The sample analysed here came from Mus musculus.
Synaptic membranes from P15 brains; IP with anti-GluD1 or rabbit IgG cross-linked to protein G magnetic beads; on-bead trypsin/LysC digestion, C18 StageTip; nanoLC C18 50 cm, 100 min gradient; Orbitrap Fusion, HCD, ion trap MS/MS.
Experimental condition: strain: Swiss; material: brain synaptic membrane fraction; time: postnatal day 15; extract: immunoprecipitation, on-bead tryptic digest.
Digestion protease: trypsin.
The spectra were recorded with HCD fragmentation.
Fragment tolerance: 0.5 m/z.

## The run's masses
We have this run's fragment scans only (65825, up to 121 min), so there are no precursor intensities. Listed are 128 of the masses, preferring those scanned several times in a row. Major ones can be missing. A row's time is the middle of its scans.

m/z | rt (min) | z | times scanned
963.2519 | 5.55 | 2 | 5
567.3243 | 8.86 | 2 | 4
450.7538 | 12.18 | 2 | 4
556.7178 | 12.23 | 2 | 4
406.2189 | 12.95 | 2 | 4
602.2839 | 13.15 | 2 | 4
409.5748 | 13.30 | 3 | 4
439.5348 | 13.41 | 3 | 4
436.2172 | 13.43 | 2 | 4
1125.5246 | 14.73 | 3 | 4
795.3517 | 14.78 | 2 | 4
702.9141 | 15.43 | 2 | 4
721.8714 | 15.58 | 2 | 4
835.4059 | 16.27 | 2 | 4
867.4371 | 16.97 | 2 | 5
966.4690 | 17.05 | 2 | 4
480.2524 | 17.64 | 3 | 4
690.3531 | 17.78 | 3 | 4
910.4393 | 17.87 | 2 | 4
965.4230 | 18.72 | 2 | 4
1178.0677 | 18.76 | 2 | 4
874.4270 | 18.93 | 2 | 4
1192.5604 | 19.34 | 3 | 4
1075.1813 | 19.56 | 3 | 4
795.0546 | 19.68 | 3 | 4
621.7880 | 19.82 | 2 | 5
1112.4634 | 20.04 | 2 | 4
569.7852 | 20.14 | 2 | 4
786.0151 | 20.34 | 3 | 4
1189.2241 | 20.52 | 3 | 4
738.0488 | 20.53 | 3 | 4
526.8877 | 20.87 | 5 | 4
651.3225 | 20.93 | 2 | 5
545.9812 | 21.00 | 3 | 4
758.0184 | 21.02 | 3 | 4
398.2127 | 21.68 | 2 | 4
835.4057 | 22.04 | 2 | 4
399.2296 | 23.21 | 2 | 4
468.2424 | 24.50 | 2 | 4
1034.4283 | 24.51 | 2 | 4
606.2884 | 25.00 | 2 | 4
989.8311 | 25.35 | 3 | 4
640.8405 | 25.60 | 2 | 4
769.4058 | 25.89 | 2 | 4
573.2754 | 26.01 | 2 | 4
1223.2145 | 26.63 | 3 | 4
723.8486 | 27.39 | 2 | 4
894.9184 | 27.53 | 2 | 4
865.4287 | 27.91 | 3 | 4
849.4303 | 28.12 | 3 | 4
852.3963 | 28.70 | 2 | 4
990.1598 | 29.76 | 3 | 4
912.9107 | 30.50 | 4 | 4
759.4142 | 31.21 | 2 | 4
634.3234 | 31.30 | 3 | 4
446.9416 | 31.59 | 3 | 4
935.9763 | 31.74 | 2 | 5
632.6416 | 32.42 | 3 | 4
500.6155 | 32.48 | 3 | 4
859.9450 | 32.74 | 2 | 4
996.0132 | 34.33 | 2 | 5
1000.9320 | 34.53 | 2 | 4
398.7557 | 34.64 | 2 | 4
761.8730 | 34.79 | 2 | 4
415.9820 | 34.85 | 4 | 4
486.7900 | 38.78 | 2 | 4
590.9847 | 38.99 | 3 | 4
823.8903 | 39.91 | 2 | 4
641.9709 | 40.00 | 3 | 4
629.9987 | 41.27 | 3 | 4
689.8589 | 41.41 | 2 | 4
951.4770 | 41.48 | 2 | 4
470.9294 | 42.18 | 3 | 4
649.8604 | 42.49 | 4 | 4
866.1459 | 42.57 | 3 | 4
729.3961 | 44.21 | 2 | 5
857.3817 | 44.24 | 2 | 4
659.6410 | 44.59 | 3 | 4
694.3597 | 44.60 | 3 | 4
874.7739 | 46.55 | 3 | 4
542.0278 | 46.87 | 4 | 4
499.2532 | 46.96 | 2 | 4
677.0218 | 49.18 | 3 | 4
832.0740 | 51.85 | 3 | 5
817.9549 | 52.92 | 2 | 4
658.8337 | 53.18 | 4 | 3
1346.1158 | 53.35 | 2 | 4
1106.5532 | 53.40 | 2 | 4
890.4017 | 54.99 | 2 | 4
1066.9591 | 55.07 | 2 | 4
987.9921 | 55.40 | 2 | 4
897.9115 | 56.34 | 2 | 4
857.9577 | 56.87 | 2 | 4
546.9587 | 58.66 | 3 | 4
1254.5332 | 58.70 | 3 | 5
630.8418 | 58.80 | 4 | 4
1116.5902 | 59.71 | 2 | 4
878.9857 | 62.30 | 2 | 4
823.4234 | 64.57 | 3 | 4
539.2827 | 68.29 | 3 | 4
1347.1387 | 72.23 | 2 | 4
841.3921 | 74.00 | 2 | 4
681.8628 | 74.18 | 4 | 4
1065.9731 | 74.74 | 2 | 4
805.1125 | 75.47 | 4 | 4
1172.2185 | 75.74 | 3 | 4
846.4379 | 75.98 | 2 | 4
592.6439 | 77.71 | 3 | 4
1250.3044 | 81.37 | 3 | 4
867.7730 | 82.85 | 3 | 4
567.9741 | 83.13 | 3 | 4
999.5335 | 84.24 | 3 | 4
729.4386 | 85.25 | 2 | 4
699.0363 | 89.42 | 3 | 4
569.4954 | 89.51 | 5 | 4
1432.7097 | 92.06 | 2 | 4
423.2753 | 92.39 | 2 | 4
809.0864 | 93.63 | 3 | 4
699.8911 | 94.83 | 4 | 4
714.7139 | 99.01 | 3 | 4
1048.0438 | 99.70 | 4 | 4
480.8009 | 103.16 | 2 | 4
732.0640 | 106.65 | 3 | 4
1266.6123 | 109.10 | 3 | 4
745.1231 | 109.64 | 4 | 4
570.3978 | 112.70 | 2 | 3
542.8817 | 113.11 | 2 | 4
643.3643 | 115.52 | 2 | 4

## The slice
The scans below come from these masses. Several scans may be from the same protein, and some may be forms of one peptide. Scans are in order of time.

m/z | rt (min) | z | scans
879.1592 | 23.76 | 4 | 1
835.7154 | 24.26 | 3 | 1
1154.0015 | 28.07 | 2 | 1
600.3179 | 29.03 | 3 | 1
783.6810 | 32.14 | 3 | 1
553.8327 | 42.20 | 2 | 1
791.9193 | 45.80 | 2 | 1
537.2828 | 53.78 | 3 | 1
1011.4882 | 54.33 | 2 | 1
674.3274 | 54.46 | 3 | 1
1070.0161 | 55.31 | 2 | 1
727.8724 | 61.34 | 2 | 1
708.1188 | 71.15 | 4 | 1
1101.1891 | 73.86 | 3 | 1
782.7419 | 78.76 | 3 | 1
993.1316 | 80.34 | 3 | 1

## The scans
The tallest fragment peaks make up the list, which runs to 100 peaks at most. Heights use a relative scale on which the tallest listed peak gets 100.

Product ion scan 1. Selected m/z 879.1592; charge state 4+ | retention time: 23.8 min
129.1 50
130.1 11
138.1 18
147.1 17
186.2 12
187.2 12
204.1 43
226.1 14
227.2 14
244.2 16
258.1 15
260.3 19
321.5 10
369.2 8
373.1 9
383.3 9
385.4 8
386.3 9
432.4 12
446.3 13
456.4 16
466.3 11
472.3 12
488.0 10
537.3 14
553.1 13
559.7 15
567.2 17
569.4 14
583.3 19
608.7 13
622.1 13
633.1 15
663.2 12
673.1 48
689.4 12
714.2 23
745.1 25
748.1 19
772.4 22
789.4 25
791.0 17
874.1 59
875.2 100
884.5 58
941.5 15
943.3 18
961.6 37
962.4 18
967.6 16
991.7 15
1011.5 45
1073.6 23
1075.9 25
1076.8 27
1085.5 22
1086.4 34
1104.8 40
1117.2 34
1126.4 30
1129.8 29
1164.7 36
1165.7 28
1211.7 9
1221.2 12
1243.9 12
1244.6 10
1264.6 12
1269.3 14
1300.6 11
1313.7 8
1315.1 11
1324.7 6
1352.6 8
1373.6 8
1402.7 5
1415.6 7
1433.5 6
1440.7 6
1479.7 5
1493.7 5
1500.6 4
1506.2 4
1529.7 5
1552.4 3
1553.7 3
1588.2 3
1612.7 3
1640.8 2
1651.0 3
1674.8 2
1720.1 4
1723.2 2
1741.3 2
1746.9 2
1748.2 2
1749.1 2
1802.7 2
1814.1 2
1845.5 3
Annotated peaks:
  147.1 y1
  260.3 y2
  446.3 y8^2
  1164.7 y11
  1746.9 y17
  874.1 y17^2
  1221.2 y24^2
  943.3 y28^3
  244.2 b2
  373.1 b3
  488.0 b10^2
  1073.6 b11
  537.3 b11^2
  1373.6 b15
  884.5 b18^2
  961.6 b20^2
  1075.9 b22^2
  1126.4 b23^2
  129.1 y1-18
  226.1 b2-18
  227.2 b2-17
  1117.2 b23-18^2
  1165.7 y11 13C
Ranked matches:
1. KDEGEGAEASVGAGDHQEPGVETVGESASKESELK [98%]
Protein: A-kinase anchor protein 12 (Akap12, Q9WTQ5)

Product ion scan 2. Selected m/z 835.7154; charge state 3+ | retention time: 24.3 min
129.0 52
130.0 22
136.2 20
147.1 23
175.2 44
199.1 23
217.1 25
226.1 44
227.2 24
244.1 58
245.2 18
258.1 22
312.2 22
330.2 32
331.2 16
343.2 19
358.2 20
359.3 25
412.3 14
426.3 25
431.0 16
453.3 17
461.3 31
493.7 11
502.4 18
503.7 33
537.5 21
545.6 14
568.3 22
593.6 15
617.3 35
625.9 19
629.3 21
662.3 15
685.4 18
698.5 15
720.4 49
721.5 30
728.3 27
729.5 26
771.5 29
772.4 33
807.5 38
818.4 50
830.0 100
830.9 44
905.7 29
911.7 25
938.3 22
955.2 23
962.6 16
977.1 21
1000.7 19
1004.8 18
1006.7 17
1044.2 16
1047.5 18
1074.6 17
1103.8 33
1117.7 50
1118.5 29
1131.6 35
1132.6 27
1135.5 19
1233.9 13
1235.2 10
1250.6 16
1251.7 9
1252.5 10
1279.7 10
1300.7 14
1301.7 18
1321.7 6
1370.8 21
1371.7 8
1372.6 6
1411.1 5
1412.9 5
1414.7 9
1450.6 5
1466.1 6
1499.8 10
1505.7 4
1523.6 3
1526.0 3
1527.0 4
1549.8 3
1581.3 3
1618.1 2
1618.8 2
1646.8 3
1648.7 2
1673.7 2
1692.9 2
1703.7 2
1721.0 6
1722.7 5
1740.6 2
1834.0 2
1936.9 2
Annotated peaks:
  147.1 y1
  244.1 y2
  358.2 y6^2
  1006.7 y9
  503.7 y9^2
  1135.5 y10
  568.3 y10^2
  1250.6 y11
  625.9 y11^2
  502.4 b4
  617.3 b5
  426.3 b7^2
  938.3 b8
  1370.8 b12
  1499.8 b13
  1646.8 b14
  1703.7 b15
  1131.6 b20^2
  226.1 y2-18
  1549.8 y14-18
  1044.2 y19-18^2
  129.0 a1 or y1-18
  830.0 prec-18^3
  136.2 imm. Y
  1251.7 y11 13C
  1371.7 b12 13C
Ranked matches:
1. RFPTDYASTSEDEFGSNRNSPK [99%]
Protein: Centrosomal protein of 170 kDa (Cep170, Q6A065)

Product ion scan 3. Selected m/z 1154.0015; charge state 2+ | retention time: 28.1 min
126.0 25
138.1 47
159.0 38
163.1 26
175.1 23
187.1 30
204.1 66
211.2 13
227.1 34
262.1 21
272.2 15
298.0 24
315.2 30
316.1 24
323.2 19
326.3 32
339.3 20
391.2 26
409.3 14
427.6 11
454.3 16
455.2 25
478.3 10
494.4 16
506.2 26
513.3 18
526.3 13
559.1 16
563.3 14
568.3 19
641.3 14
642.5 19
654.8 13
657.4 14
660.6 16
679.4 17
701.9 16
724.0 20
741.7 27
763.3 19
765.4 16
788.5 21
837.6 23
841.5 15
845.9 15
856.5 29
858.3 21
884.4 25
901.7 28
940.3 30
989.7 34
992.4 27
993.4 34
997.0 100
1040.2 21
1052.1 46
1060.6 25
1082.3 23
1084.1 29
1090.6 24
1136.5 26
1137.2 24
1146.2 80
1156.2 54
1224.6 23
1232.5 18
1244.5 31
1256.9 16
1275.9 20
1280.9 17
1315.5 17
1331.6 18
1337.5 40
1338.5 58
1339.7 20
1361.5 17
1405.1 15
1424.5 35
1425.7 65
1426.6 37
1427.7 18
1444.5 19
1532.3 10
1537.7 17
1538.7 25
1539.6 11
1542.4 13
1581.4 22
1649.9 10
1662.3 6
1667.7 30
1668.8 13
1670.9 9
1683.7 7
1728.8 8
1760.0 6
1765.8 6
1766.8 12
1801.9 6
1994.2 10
Annotated peaks:
  175.1 y1
  262.1 y2
  391.2 y3
  506.2 y4
  763.3 y7
  992.4 y10
  1136.5 y12
  1337.5 y15
  1424.5 y16
  1765.8 y19
  187.1 b2
  316.1 b3
  641.3 b6
  1315.5 b14
  1801.9 b20
  1052.1 y22-18^2
  159.0 a2
Ranked matches:
1. SVQ(deam)PEVELSGGSGSGGDEGADESR [55%]
2. SVQPEVELSGGSGSGGDEGADESR via the M+1 peak [15%]
Deamidation and a 13C precursor both add about 1 Da.
Protein: Neuron navigator 1 (Nav1, Q8CH77), if the peptide is right

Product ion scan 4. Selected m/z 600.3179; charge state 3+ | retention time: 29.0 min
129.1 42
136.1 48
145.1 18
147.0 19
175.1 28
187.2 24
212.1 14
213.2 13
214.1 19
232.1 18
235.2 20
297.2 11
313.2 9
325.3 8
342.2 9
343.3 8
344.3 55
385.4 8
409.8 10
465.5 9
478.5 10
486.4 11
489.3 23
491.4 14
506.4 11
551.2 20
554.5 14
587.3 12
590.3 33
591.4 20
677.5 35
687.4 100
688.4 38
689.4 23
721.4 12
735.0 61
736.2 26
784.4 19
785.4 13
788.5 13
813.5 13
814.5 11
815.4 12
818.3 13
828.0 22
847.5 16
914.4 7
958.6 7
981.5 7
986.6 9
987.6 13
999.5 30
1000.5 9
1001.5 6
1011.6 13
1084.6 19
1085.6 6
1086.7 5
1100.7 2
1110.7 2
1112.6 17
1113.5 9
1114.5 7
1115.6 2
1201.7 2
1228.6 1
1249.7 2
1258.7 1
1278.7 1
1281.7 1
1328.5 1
Annotated peaks:
  175.1 y1
  489.3 y4
  590.3 y5
  687.4 y6
  344.3 y6^2
  914.4 y9
  1011.6 y10
  506.4 y10^2
  1110.7 y11
  677.5 y13^2
  735.0 y14^2
  784.4 y15^2
  828.0 y16^2
  145.1 b2
  232.1 b3
  788.5 b8
  999.5 b11
  1112.6 b12
  385.4 y3-17
  847.5 y17-18^2
  214.1 b3-18
  313.2 b4-18
  981.5 b11-18
  491.4 b11-18^2
  688.4 y6 13C
  1000.5 b11 13C
  1113.5 b12 13C
Ranked matches:
1. SGSVDSRVPGGLPTSNLR [99%]
Protein: Neuron navigator 1 (Nav1, Q8CH77)

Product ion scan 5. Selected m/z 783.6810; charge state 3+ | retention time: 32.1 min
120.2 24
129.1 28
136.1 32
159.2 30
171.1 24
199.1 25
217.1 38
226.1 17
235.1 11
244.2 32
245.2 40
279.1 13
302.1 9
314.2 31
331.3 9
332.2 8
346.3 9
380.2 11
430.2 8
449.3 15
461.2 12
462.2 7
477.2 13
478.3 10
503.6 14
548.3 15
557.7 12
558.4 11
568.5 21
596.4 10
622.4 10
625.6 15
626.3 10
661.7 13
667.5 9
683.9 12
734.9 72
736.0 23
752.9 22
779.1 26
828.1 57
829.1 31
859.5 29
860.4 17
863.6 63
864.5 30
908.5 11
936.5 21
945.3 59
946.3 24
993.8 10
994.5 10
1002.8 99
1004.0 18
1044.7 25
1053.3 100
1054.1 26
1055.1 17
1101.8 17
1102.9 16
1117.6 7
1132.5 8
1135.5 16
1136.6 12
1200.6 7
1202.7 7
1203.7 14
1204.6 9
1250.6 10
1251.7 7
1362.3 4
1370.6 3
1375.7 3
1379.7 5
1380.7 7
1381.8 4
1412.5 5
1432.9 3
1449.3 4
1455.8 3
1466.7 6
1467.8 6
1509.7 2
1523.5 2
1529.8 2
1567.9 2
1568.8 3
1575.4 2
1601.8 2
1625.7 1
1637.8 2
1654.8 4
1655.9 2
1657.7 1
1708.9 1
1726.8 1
Relative to scan 2, this peptide measures about 156.10 Da lighter. The peaks in common include that scan's y2, y10, y10^2, y11 and y11^2. Moved by the same mass: that scan's b4 to 346.3 (b3 here), b5 to 461.2 (b4 here).
Annotated peaks:
  244.2 y2
  331.3 y3
  859.5 y8
  430.2 y8^2
  1135.5 y10
  568.5 y10^2
  1250.6 y11
  625.6 y11^2
  1379.7 y12
  1466.7 y13
  1567.9 y14
  1654.8 y15
  828.1 y15^2
  863.6 y16^2
  945.3 y17^2
  1002.8 y18^2
  1101.8 y20^2
  734.9 y20^3
  245.2 b2
  346.3 b3
  461.2 b4
  129.1 y1-18
  226.1 y2-18
  314.2 y3-17
  1117.6 y10-18
  217.1 a2
  1044.7 b19-18^2 or y19-17^2
  1053.3 y19^2 or b19^2
  120.2 imm. F
  136.1 imm. Y
  860.4 y8 13C
  1136.6 y10 13C
  1251.7 y11 13C
  1467.8 y13 13C
  1568.8 y14 13C
  1655.9 y15 13C
Ranked matches:
1. FPTDYASTSEDEFGSNRNSPK [99%]
Protein: Centrosomal protein of 170 kDa (Cep170, Q6A065)

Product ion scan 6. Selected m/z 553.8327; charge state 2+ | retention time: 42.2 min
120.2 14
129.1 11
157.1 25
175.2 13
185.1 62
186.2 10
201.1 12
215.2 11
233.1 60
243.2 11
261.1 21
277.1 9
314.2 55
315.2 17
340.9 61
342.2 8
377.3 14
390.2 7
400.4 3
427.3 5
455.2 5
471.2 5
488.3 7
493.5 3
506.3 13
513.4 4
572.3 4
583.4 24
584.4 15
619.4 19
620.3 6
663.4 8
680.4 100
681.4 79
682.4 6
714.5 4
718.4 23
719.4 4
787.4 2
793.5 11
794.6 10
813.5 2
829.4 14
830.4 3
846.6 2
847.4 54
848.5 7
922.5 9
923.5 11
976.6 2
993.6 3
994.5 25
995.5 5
Annotated peaks:
  175.2 y1
  583.4 y5
  680.4 y6
  340.9 y6^2
  793.5 y7
  922.5 y8
  993.6 y9
  185.1 b2
  314.2 b3
  427.3 b4
  663.4 y6-17
  976.6 y9-17
  488.3 y9-18^2
  506.3 b5-18
  157.1 a2 or y1-18
Ranked matches:
1. LAELPPTPLR [99%]
Protein: Neuron navigator 1 (Nav1, Q8CH77)

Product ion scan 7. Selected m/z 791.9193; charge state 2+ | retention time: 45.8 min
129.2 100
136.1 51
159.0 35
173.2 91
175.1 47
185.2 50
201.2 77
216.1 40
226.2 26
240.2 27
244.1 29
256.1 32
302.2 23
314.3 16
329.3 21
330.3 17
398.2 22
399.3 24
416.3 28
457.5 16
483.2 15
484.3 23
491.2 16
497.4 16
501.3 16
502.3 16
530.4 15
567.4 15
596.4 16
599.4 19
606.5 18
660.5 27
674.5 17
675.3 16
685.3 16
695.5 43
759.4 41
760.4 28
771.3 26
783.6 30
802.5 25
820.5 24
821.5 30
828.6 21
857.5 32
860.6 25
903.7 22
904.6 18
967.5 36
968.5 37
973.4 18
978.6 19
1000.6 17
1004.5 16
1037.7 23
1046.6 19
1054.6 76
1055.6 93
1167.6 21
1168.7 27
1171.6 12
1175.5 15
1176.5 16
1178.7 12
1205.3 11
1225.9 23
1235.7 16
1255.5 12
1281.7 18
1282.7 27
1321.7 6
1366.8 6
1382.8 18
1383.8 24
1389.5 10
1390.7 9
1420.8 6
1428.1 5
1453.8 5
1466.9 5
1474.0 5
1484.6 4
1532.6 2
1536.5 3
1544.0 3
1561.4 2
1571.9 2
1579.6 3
Annotated peaks:
  491.2 y4
  606.5 y5
  820.5 y7
  967.5 y8
  484.3 y8^2
  1054.6 y9
  1167.6 y10
  1281.7 y11
  1382.8 y12
  201.2 b2
  302.2 b3
  416.3 b4
  129.2 y1-18
  802.5 y7-18
  398.2 b4-18
  399.3 b4-17
  599.4 b6-17
  173.2 a2
  501.3 a5
Ranked matches:
1. SLTNLSFLTDSEKK [99%]
Protein: Neuron navigator 1 (Nav1, Q8CH77)

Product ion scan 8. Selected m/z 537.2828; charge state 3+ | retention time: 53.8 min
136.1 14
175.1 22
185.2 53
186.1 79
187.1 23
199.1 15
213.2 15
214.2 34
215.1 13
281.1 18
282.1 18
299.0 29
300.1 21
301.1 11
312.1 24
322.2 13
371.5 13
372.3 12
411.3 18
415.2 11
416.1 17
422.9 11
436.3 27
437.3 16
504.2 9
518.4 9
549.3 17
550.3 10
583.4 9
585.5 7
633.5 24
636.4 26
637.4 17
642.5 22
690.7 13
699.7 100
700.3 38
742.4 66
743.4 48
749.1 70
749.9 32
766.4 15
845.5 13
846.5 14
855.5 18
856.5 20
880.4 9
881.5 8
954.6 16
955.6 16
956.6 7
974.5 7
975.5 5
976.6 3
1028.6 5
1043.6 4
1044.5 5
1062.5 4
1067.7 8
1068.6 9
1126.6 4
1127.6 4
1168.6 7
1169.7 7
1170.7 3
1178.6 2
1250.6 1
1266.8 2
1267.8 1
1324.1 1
Annotated peaks:
  175.1 y1
  322.2 y2
  436.3 y3
  549.3 y4
  636.4 y5
  880.4 y7
  1126.6 y9
  699.7 y11^2
  749.1 y12^2
  213.2 b2
  583.4 b5
  845.5 b7
  974.5 b8
  1043.6 b9-18
  1044.5 b9-17
  185.2 a2
  975.5 b8 13C
Ranked matches:
1. LVDRVFDESLNFR [99%]
Protein: Centrosomal protein of 170 kDa (Cep170, Q6A065)

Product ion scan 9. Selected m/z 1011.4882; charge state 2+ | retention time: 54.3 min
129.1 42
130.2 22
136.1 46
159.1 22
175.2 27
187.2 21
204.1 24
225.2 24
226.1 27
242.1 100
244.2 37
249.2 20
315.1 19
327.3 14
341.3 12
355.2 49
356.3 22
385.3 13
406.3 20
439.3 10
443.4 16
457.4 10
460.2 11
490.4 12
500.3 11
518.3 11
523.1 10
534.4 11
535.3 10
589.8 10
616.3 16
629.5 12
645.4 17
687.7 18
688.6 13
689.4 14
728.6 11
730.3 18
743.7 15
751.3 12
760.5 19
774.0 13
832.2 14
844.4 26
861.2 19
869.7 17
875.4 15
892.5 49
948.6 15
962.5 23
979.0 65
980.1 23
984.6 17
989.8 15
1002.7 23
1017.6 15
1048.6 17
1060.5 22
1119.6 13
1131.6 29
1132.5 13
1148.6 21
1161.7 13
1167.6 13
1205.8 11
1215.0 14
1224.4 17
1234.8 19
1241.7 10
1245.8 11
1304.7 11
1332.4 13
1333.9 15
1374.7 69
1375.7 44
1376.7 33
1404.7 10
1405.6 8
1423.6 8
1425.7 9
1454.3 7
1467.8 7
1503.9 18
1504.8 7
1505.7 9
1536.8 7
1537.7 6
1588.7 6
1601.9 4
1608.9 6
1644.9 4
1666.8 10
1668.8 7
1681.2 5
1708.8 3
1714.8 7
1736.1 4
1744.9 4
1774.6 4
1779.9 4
Annotated peaks:
  244.2 y2
  315.1 y3
  443.4 y4
  645.4 y6
  760.5 y7
  875.4 y8
  962.5 y9
  1148.6 y10
  1374.7 y12
  1666.8 y14
  1779.9 y15
  242.1 b2
  355.2 b3
  518.3 b4
  129.1 y1-18
  226.1 y2-18
  1131.6 y10-17
  225.2 b2-17
  500.3 b4-18
  327.3 a3
  490.4 a4
  136.1 imm. Y
  159.1 imm. W
  1132.5 y10-17 13C
  1375.7 y12 13C
Ranked matches:
1. LQLYEPEWSDDMAKAPK via the M+1 peak [99%]
Protein: Neuron navigator 1 (Nav1, Q8CH77)

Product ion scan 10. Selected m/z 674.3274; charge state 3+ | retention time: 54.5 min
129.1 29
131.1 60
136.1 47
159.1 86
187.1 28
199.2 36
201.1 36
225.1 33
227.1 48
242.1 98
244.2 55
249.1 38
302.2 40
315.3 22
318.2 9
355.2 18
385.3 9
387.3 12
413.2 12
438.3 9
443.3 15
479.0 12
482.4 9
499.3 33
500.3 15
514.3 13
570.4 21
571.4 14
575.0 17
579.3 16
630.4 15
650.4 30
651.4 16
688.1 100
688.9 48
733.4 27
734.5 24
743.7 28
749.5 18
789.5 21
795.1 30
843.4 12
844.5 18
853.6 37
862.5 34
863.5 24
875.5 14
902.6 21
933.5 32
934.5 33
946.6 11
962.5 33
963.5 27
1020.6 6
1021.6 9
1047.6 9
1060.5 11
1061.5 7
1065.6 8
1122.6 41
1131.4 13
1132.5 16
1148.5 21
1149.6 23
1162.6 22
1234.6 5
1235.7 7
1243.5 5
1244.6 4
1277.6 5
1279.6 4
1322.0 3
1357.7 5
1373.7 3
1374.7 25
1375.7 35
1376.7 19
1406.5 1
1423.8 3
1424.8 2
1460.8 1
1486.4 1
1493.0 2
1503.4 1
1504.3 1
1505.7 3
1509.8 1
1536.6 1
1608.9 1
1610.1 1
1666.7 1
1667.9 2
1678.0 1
Annotated peaks:
  244.2 y2
  315.3 y3
  443.3 y4
  514.3 y5
  875.5 y8
  438.3 y8^2
  962.5 y9
  1148.5 y10
  575.0 y10^2
  1277.6 y11
  1374.7 y12
  688.1 y12^2
  1666.7 y14
  242.1 b2
  355.2 b3
  853.6 b14^2
  129.1 y1-18
  1357.7 y12-17
  225.1 b2-17
  1243.5 b10-18
  630.4 b5-17 or y11-18^2
  136.1 imm. Y
  159.1 imm. W
  1244.6 b10-18 13C
Ranked matches:
1. LQLYEPEWSDDMAKAPK [99%]
Protein: Neuron navigator 1 (Nav1, Q8CH77)

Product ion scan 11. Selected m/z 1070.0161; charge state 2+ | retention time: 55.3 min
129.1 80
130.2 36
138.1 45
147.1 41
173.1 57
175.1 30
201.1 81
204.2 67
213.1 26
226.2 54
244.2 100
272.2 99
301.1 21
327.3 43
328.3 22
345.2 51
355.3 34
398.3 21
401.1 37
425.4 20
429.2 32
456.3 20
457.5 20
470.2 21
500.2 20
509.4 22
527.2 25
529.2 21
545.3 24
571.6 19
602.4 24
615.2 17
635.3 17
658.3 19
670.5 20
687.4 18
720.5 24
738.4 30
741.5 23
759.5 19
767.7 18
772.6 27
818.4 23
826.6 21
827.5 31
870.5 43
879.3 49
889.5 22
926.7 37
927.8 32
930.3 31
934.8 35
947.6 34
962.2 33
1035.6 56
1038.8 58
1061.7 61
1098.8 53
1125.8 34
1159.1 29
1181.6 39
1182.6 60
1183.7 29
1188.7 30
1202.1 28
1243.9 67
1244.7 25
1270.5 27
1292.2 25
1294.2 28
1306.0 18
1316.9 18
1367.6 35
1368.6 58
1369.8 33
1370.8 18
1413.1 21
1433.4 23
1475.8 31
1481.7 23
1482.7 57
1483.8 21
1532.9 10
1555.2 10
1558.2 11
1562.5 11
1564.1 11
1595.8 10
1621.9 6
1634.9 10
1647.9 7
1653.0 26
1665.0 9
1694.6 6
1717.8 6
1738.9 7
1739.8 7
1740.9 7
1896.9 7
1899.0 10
Annotated peaks:
  147.1 y1
  345.2 y3
  602.4 y5
  818.4 y7
  947.6 y8
  1181.6 y10
  1367.6 y11
  1481.7 y12
  741.5 y12^2
  826.6 y14^2
  1738.9 y15
  934.8 y16^2
  201.1 b2
  272.2 b3
  401.1 b4
  545.3 b6
  658.3 b7
  129.1 y1-18
  226.2 y2-18
  327.3 y3-18
  456.3 y4-17
  1634.9 y14-17
  470.2 b5-18
  527.2 b6-18
  173.1 a2
  244.2 y2 or a3
  1739.8 y15 13C
Ranked matches:
1. SLAESGLNWFSESEEKTPK [99%]
Protein: Neuron navigator 1 (Nav1, Q8CH77)

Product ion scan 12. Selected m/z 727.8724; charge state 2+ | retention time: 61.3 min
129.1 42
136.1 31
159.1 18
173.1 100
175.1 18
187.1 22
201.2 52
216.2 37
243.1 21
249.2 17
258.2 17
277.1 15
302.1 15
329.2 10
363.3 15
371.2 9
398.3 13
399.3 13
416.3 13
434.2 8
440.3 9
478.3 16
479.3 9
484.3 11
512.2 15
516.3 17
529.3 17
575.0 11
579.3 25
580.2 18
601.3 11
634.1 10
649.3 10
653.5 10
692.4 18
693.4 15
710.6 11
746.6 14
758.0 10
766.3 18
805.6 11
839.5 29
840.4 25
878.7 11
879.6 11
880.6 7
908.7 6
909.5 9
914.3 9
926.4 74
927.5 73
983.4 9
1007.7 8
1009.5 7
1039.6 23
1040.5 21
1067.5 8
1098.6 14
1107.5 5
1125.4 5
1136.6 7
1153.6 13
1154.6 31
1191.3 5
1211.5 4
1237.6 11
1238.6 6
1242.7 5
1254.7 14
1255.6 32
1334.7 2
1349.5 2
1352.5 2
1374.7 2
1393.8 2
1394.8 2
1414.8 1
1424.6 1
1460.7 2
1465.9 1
Relative to scan 7, this peptide measures about 128.09 Da lighter. Recurring here: scan 7's b2, b3 and b4. Shifted by that mass: that scan's y4 to 363.3 (y3 here), y5 to 478.3 (y4 here), y7 to 692.4 (y6 here), y8 to 839.5 (y7 here), y9 to 926.4 (y8 here).
Annotated peaks:
  363.3 y3
  478.3 y4
  579.3 y5
  692.4 y6
  839.5 y7
  926.4 y8
  1039.6 y9
  1153.6 y10
  1254.7 y11
  201.2 b2
  302.1 b3
  416.3 b4
  529.3 b5
  129.1 y1-18
  258.2 y2-18
  1136.6 y10-17
  1237.6 y11-17
  398.3 b4-18
  399.3 b4-17
  512.2 b5-17
  173.1 a2
  1238.6 y11-17 13C
Ranked matches:
1. SLTNLSFLTDSEK [99%]
Protein: Neuron navigator 1 (Nav1, Q8CH77)

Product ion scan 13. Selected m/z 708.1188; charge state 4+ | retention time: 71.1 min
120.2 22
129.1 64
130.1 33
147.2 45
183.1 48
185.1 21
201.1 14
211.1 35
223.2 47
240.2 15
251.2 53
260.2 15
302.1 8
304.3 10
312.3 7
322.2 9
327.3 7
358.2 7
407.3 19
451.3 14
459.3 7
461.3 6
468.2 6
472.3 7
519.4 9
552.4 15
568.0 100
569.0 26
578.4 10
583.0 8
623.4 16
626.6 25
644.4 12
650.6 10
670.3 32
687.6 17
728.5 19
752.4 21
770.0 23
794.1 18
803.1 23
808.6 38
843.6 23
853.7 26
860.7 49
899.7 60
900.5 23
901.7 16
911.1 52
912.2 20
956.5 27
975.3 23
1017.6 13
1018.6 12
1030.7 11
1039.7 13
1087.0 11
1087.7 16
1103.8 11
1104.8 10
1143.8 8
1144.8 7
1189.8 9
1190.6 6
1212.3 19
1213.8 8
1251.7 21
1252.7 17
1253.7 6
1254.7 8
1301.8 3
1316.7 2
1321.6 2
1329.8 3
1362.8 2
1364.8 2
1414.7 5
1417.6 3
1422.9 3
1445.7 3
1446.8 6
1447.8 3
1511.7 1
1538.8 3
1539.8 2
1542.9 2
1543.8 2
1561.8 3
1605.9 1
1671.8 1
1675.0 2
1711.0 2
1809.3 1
Annotated peaks:
  147.2 y1
  260.2 y2
  407.3 y3
  568.0 y9^2
  1362.8 y11
  803.1 y13^2
  853.7 y14^2
  911.1 y15^2
  975.3 y16^2
  650.6 y16^3
  1039.7 y17^2
  1254.7 y21^2
  860.7 y22^3
  251.2 b2
  322.2 b3
  451.3 b4
  552.4 b5
  623.4 b6
  312.3 b6^2
  752.4 b7
  1212.3 b21^2
  808.6 b21^3
  129.1 y1-18
  1030.7 y17-18^2
  304.3 b3-18
  223.2 a2
  794.1 y20^3 or y13-18^2
  120.2 imm. F
Ranked matches:
1. HLAETAEEKDTELLDLRETIDFLK [99%]
Protein: Neuron navigator 1 (Nav1, Q8CH77)

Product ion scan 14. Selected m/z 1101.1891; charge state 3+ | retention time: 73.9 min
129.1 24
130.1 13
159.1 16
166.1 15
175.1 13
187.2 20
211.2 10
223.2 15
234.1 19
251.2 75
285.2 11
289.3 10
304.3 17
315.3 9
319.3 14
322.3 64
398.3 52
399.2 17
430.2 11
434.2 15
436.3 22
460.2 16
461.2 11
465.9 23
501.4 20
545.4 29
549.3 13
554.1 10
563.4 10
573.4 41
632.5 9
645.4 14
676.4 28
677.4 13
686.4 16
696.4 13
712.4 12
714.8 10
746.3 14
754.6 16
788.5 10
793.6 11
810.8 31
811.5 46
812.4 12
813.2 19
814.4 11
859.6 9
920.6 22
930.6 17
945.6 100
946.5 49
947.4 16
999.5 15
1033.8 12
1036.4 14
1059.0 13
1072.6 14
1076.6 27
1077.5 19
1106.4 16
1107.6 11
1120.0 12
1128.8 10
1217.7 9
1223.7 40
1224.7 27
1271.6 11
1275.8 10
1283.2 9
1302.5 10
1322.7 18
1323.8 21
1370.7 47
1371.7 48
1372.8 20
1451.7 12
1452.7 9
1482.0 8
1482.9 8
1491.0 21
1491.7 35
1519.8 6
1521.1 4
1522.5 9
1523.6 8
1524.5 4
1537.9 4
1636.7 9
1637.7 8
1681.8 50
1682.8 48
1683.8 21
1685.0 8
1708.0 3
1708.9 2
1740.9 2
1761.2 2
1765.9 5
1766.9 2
Annotated peaks:
  175.1 y1
  289.3 y2
  436.3 y3
  573.4 y4
  686.4 y5
  920.6 y7
  554.1 y9^2
  1322.7 y11
  1451.7 y12
  1636.7 y14
  1765.9 y15
  1491.0 y29^2
  322.3 b3
  632.5 b7
  788.5 b9
  859.6 b10
  430.2 b10^2
  930.6 b11
  465.9 b11^2
  501.4 b12^2
  1072.6 b13
  1217.7 y10-18
  1482.0 y29-18^2
  304.3 b3-18
  1452.7 y12 13C
  1637.7 y14 13C
  1766.9 y15 13C
Ranked matches:
1. ALHPAAAGVAAAASTEFENAESEADFSIHFNR [99%]
Protein: Centrosomal protein of 170 kDa (Cep170, Q6A065)

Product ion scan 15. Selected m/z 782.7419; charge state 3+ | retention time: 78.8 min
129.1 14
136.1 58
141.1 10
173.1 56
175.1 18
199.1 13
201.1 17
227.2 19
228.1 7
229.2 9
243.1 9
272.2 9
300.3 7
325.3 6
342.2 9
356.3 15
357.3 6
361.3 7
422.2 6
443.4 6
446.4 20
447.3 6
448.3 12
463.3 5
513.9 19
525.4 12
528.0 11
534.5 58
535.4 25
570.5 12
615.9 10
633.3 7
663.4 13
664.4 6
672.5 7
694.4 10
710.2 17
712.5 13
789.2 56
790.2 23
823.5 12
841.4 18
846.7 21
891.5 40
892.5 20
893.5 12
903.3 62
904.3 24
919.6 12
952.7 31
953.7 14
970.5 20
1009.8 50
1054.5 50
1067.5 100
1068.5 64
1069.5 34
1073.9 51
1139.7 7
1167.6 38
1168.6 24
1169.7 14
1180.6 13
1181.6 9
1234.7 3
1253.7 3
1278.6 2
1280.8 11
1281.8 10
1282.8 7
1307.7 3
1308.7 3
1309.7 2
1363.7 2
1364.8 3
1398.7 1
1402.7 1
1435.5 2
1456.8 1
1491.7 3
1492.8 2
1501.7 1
Annotated peaks:
  175.1 y1
  694.4 y6
  823.5 y7
  1307.7 y11
  789.2 y13^2
  846.7 y14^2
  903.3 y15^2
  1009.8 y17^2
  1073.9 y18^2
  201.1 b2
  443.4 b4
  1167.6 b10
  173.1 a2
  952.7 y16^2 or y8
  1168.6 b10 13C
Ranked matches:
1. TVQNVLDLRQNLEETMSSLR [99%]
Protein: Neuron navigator 1 (Nav1, Q8CH77)

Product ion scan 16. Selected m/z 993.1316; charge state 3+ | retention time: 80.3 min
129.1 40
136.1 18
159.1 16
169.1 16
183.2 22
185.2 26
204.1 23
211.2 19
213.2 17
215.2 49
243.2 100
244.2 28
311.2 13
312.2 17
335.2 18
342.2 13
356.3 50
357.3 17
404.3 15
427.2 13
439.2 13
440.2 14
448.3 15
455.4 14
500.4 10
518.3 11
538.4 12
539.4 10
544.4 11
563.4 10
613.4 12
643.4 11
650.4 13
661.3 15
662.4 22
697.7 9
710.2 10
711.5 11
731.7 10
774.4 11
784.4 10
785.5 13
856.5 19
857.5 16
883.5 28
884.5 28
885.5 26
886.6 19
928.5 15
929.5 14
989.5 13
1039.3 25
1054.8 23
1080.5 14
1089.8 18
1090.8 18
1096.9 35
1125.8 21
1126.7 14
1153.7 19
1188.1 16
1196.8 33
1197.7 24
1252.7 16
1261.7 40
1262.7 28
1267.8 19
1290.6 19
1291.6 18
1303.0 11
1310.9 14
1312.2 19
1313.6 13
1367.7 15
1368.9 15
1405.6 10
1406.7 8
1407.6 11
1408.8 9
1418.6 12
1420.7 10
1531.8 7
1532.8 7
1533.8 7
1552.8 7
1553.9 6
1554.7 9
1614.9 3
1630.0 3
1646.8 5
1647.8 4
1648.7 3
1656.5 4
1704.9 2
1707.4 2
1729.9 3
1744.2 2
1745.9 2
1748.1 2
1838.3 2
Annotated peaks:
  204.1 y2
  335.2 y3
  448.3 y4
  563.4 y5
  650.4 y6
  1290.6 y12
  1418.6 y13
  710.2 y13^2
  1531.8 y14
  1646.8 y15
  1745.9 y16
  1039.3 y19^2
  1096.9 y20^2
  731.7 y20^3
  1196.8 y22^2
  1310.9 y24^2
  243.2 b2
  356.3 b3
  455.4 b4
  784.4 b7
  129.1 y1-18
  1312.2 b24-18^2
  215.2 a2
  643.4 a6
  136.1 imm. Y
  357.3 b3 13C
  1291.6 y12 13C
  1532.8 y14 13C
  1647.8 y15 13C
Ranked matches:
1. LELVESLDSDEVDLKSGYMSDSDLMGK via the M+2 peak [99%]
Protein: Neuron navigator 1 (Nav1, Q8CH77)

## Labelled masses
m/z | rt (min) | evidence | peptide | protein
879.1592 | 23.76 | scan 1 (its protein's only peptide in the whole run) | KDEGEGAEASVGAGDHQEPGVETVGESASKESELK | Akap12 (rests on one peptide)
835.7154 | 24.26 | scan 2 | RFPTDYASTSEDEFGSNRNSPK | Cep170
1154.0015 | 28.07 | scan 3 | SVQ(deam)PEVELSGGSGSGGDEGADESR (uncertain) | Nav1, if the peptide is right
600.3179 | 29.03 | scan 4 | SGSVDSRVPGGLPTSNLR | Nav1
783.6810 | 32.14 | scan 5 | FPTDYASTSEDEFGSNRNSPK | Cep170
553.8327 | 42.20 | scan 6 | LAELPPTPLR | Nav1
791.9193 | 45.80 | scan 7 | SLTNLSFLTDSEKK | Nav1
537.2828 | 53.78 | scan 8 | LVDRVFDESLNFR | Cep170
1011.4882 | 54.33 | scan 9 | LQLYEPEWSDDMAKAPK via the M+1 peak | Nav1
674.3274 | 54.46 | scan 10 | LQLYEPEWSDDMAKAPK | Nav1
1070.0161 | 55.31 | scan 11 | SLAESGLNWFSESEEKTPK | Nav1
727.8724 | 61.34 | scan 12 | SLTNLSFLTDSEK | Nav1
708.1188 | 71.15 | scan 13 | HLAETAEEKDTELLDLRETIDFLK | Nav1
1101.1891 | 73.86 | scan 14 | ALHPAAAGVAAAASTEFENAESEADFSIHFNR | Cep170
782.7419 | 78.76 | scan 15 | TVQNVLDLRQNLEETMSSLR | Nav1
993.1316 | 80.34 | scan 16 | LELVESLDSDEVDLKSGYMSDSDLMGK via the M+2 peak | Nav1

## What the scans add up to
- Scans 2, 5, 8 and 14: 4 peptides of Centrosomal protein of 170 kDa (Cep170, Q6A065). These scans cover residues 1222-1243, 1354-1366 and 1543-1574 of its 1588 residues.
- Scans 4, 6, 7, 9, 10, 11, 12, 13, 15 and 16: 9 peptides of Neuron navigator 1 (Nav1, Q8CH77). These scans cover residues 72-89, 93-123, 264-283, 375-401, 467-485, 779-788 and 1125-1148 of its 1875 residues. Scan 3 may belong here too.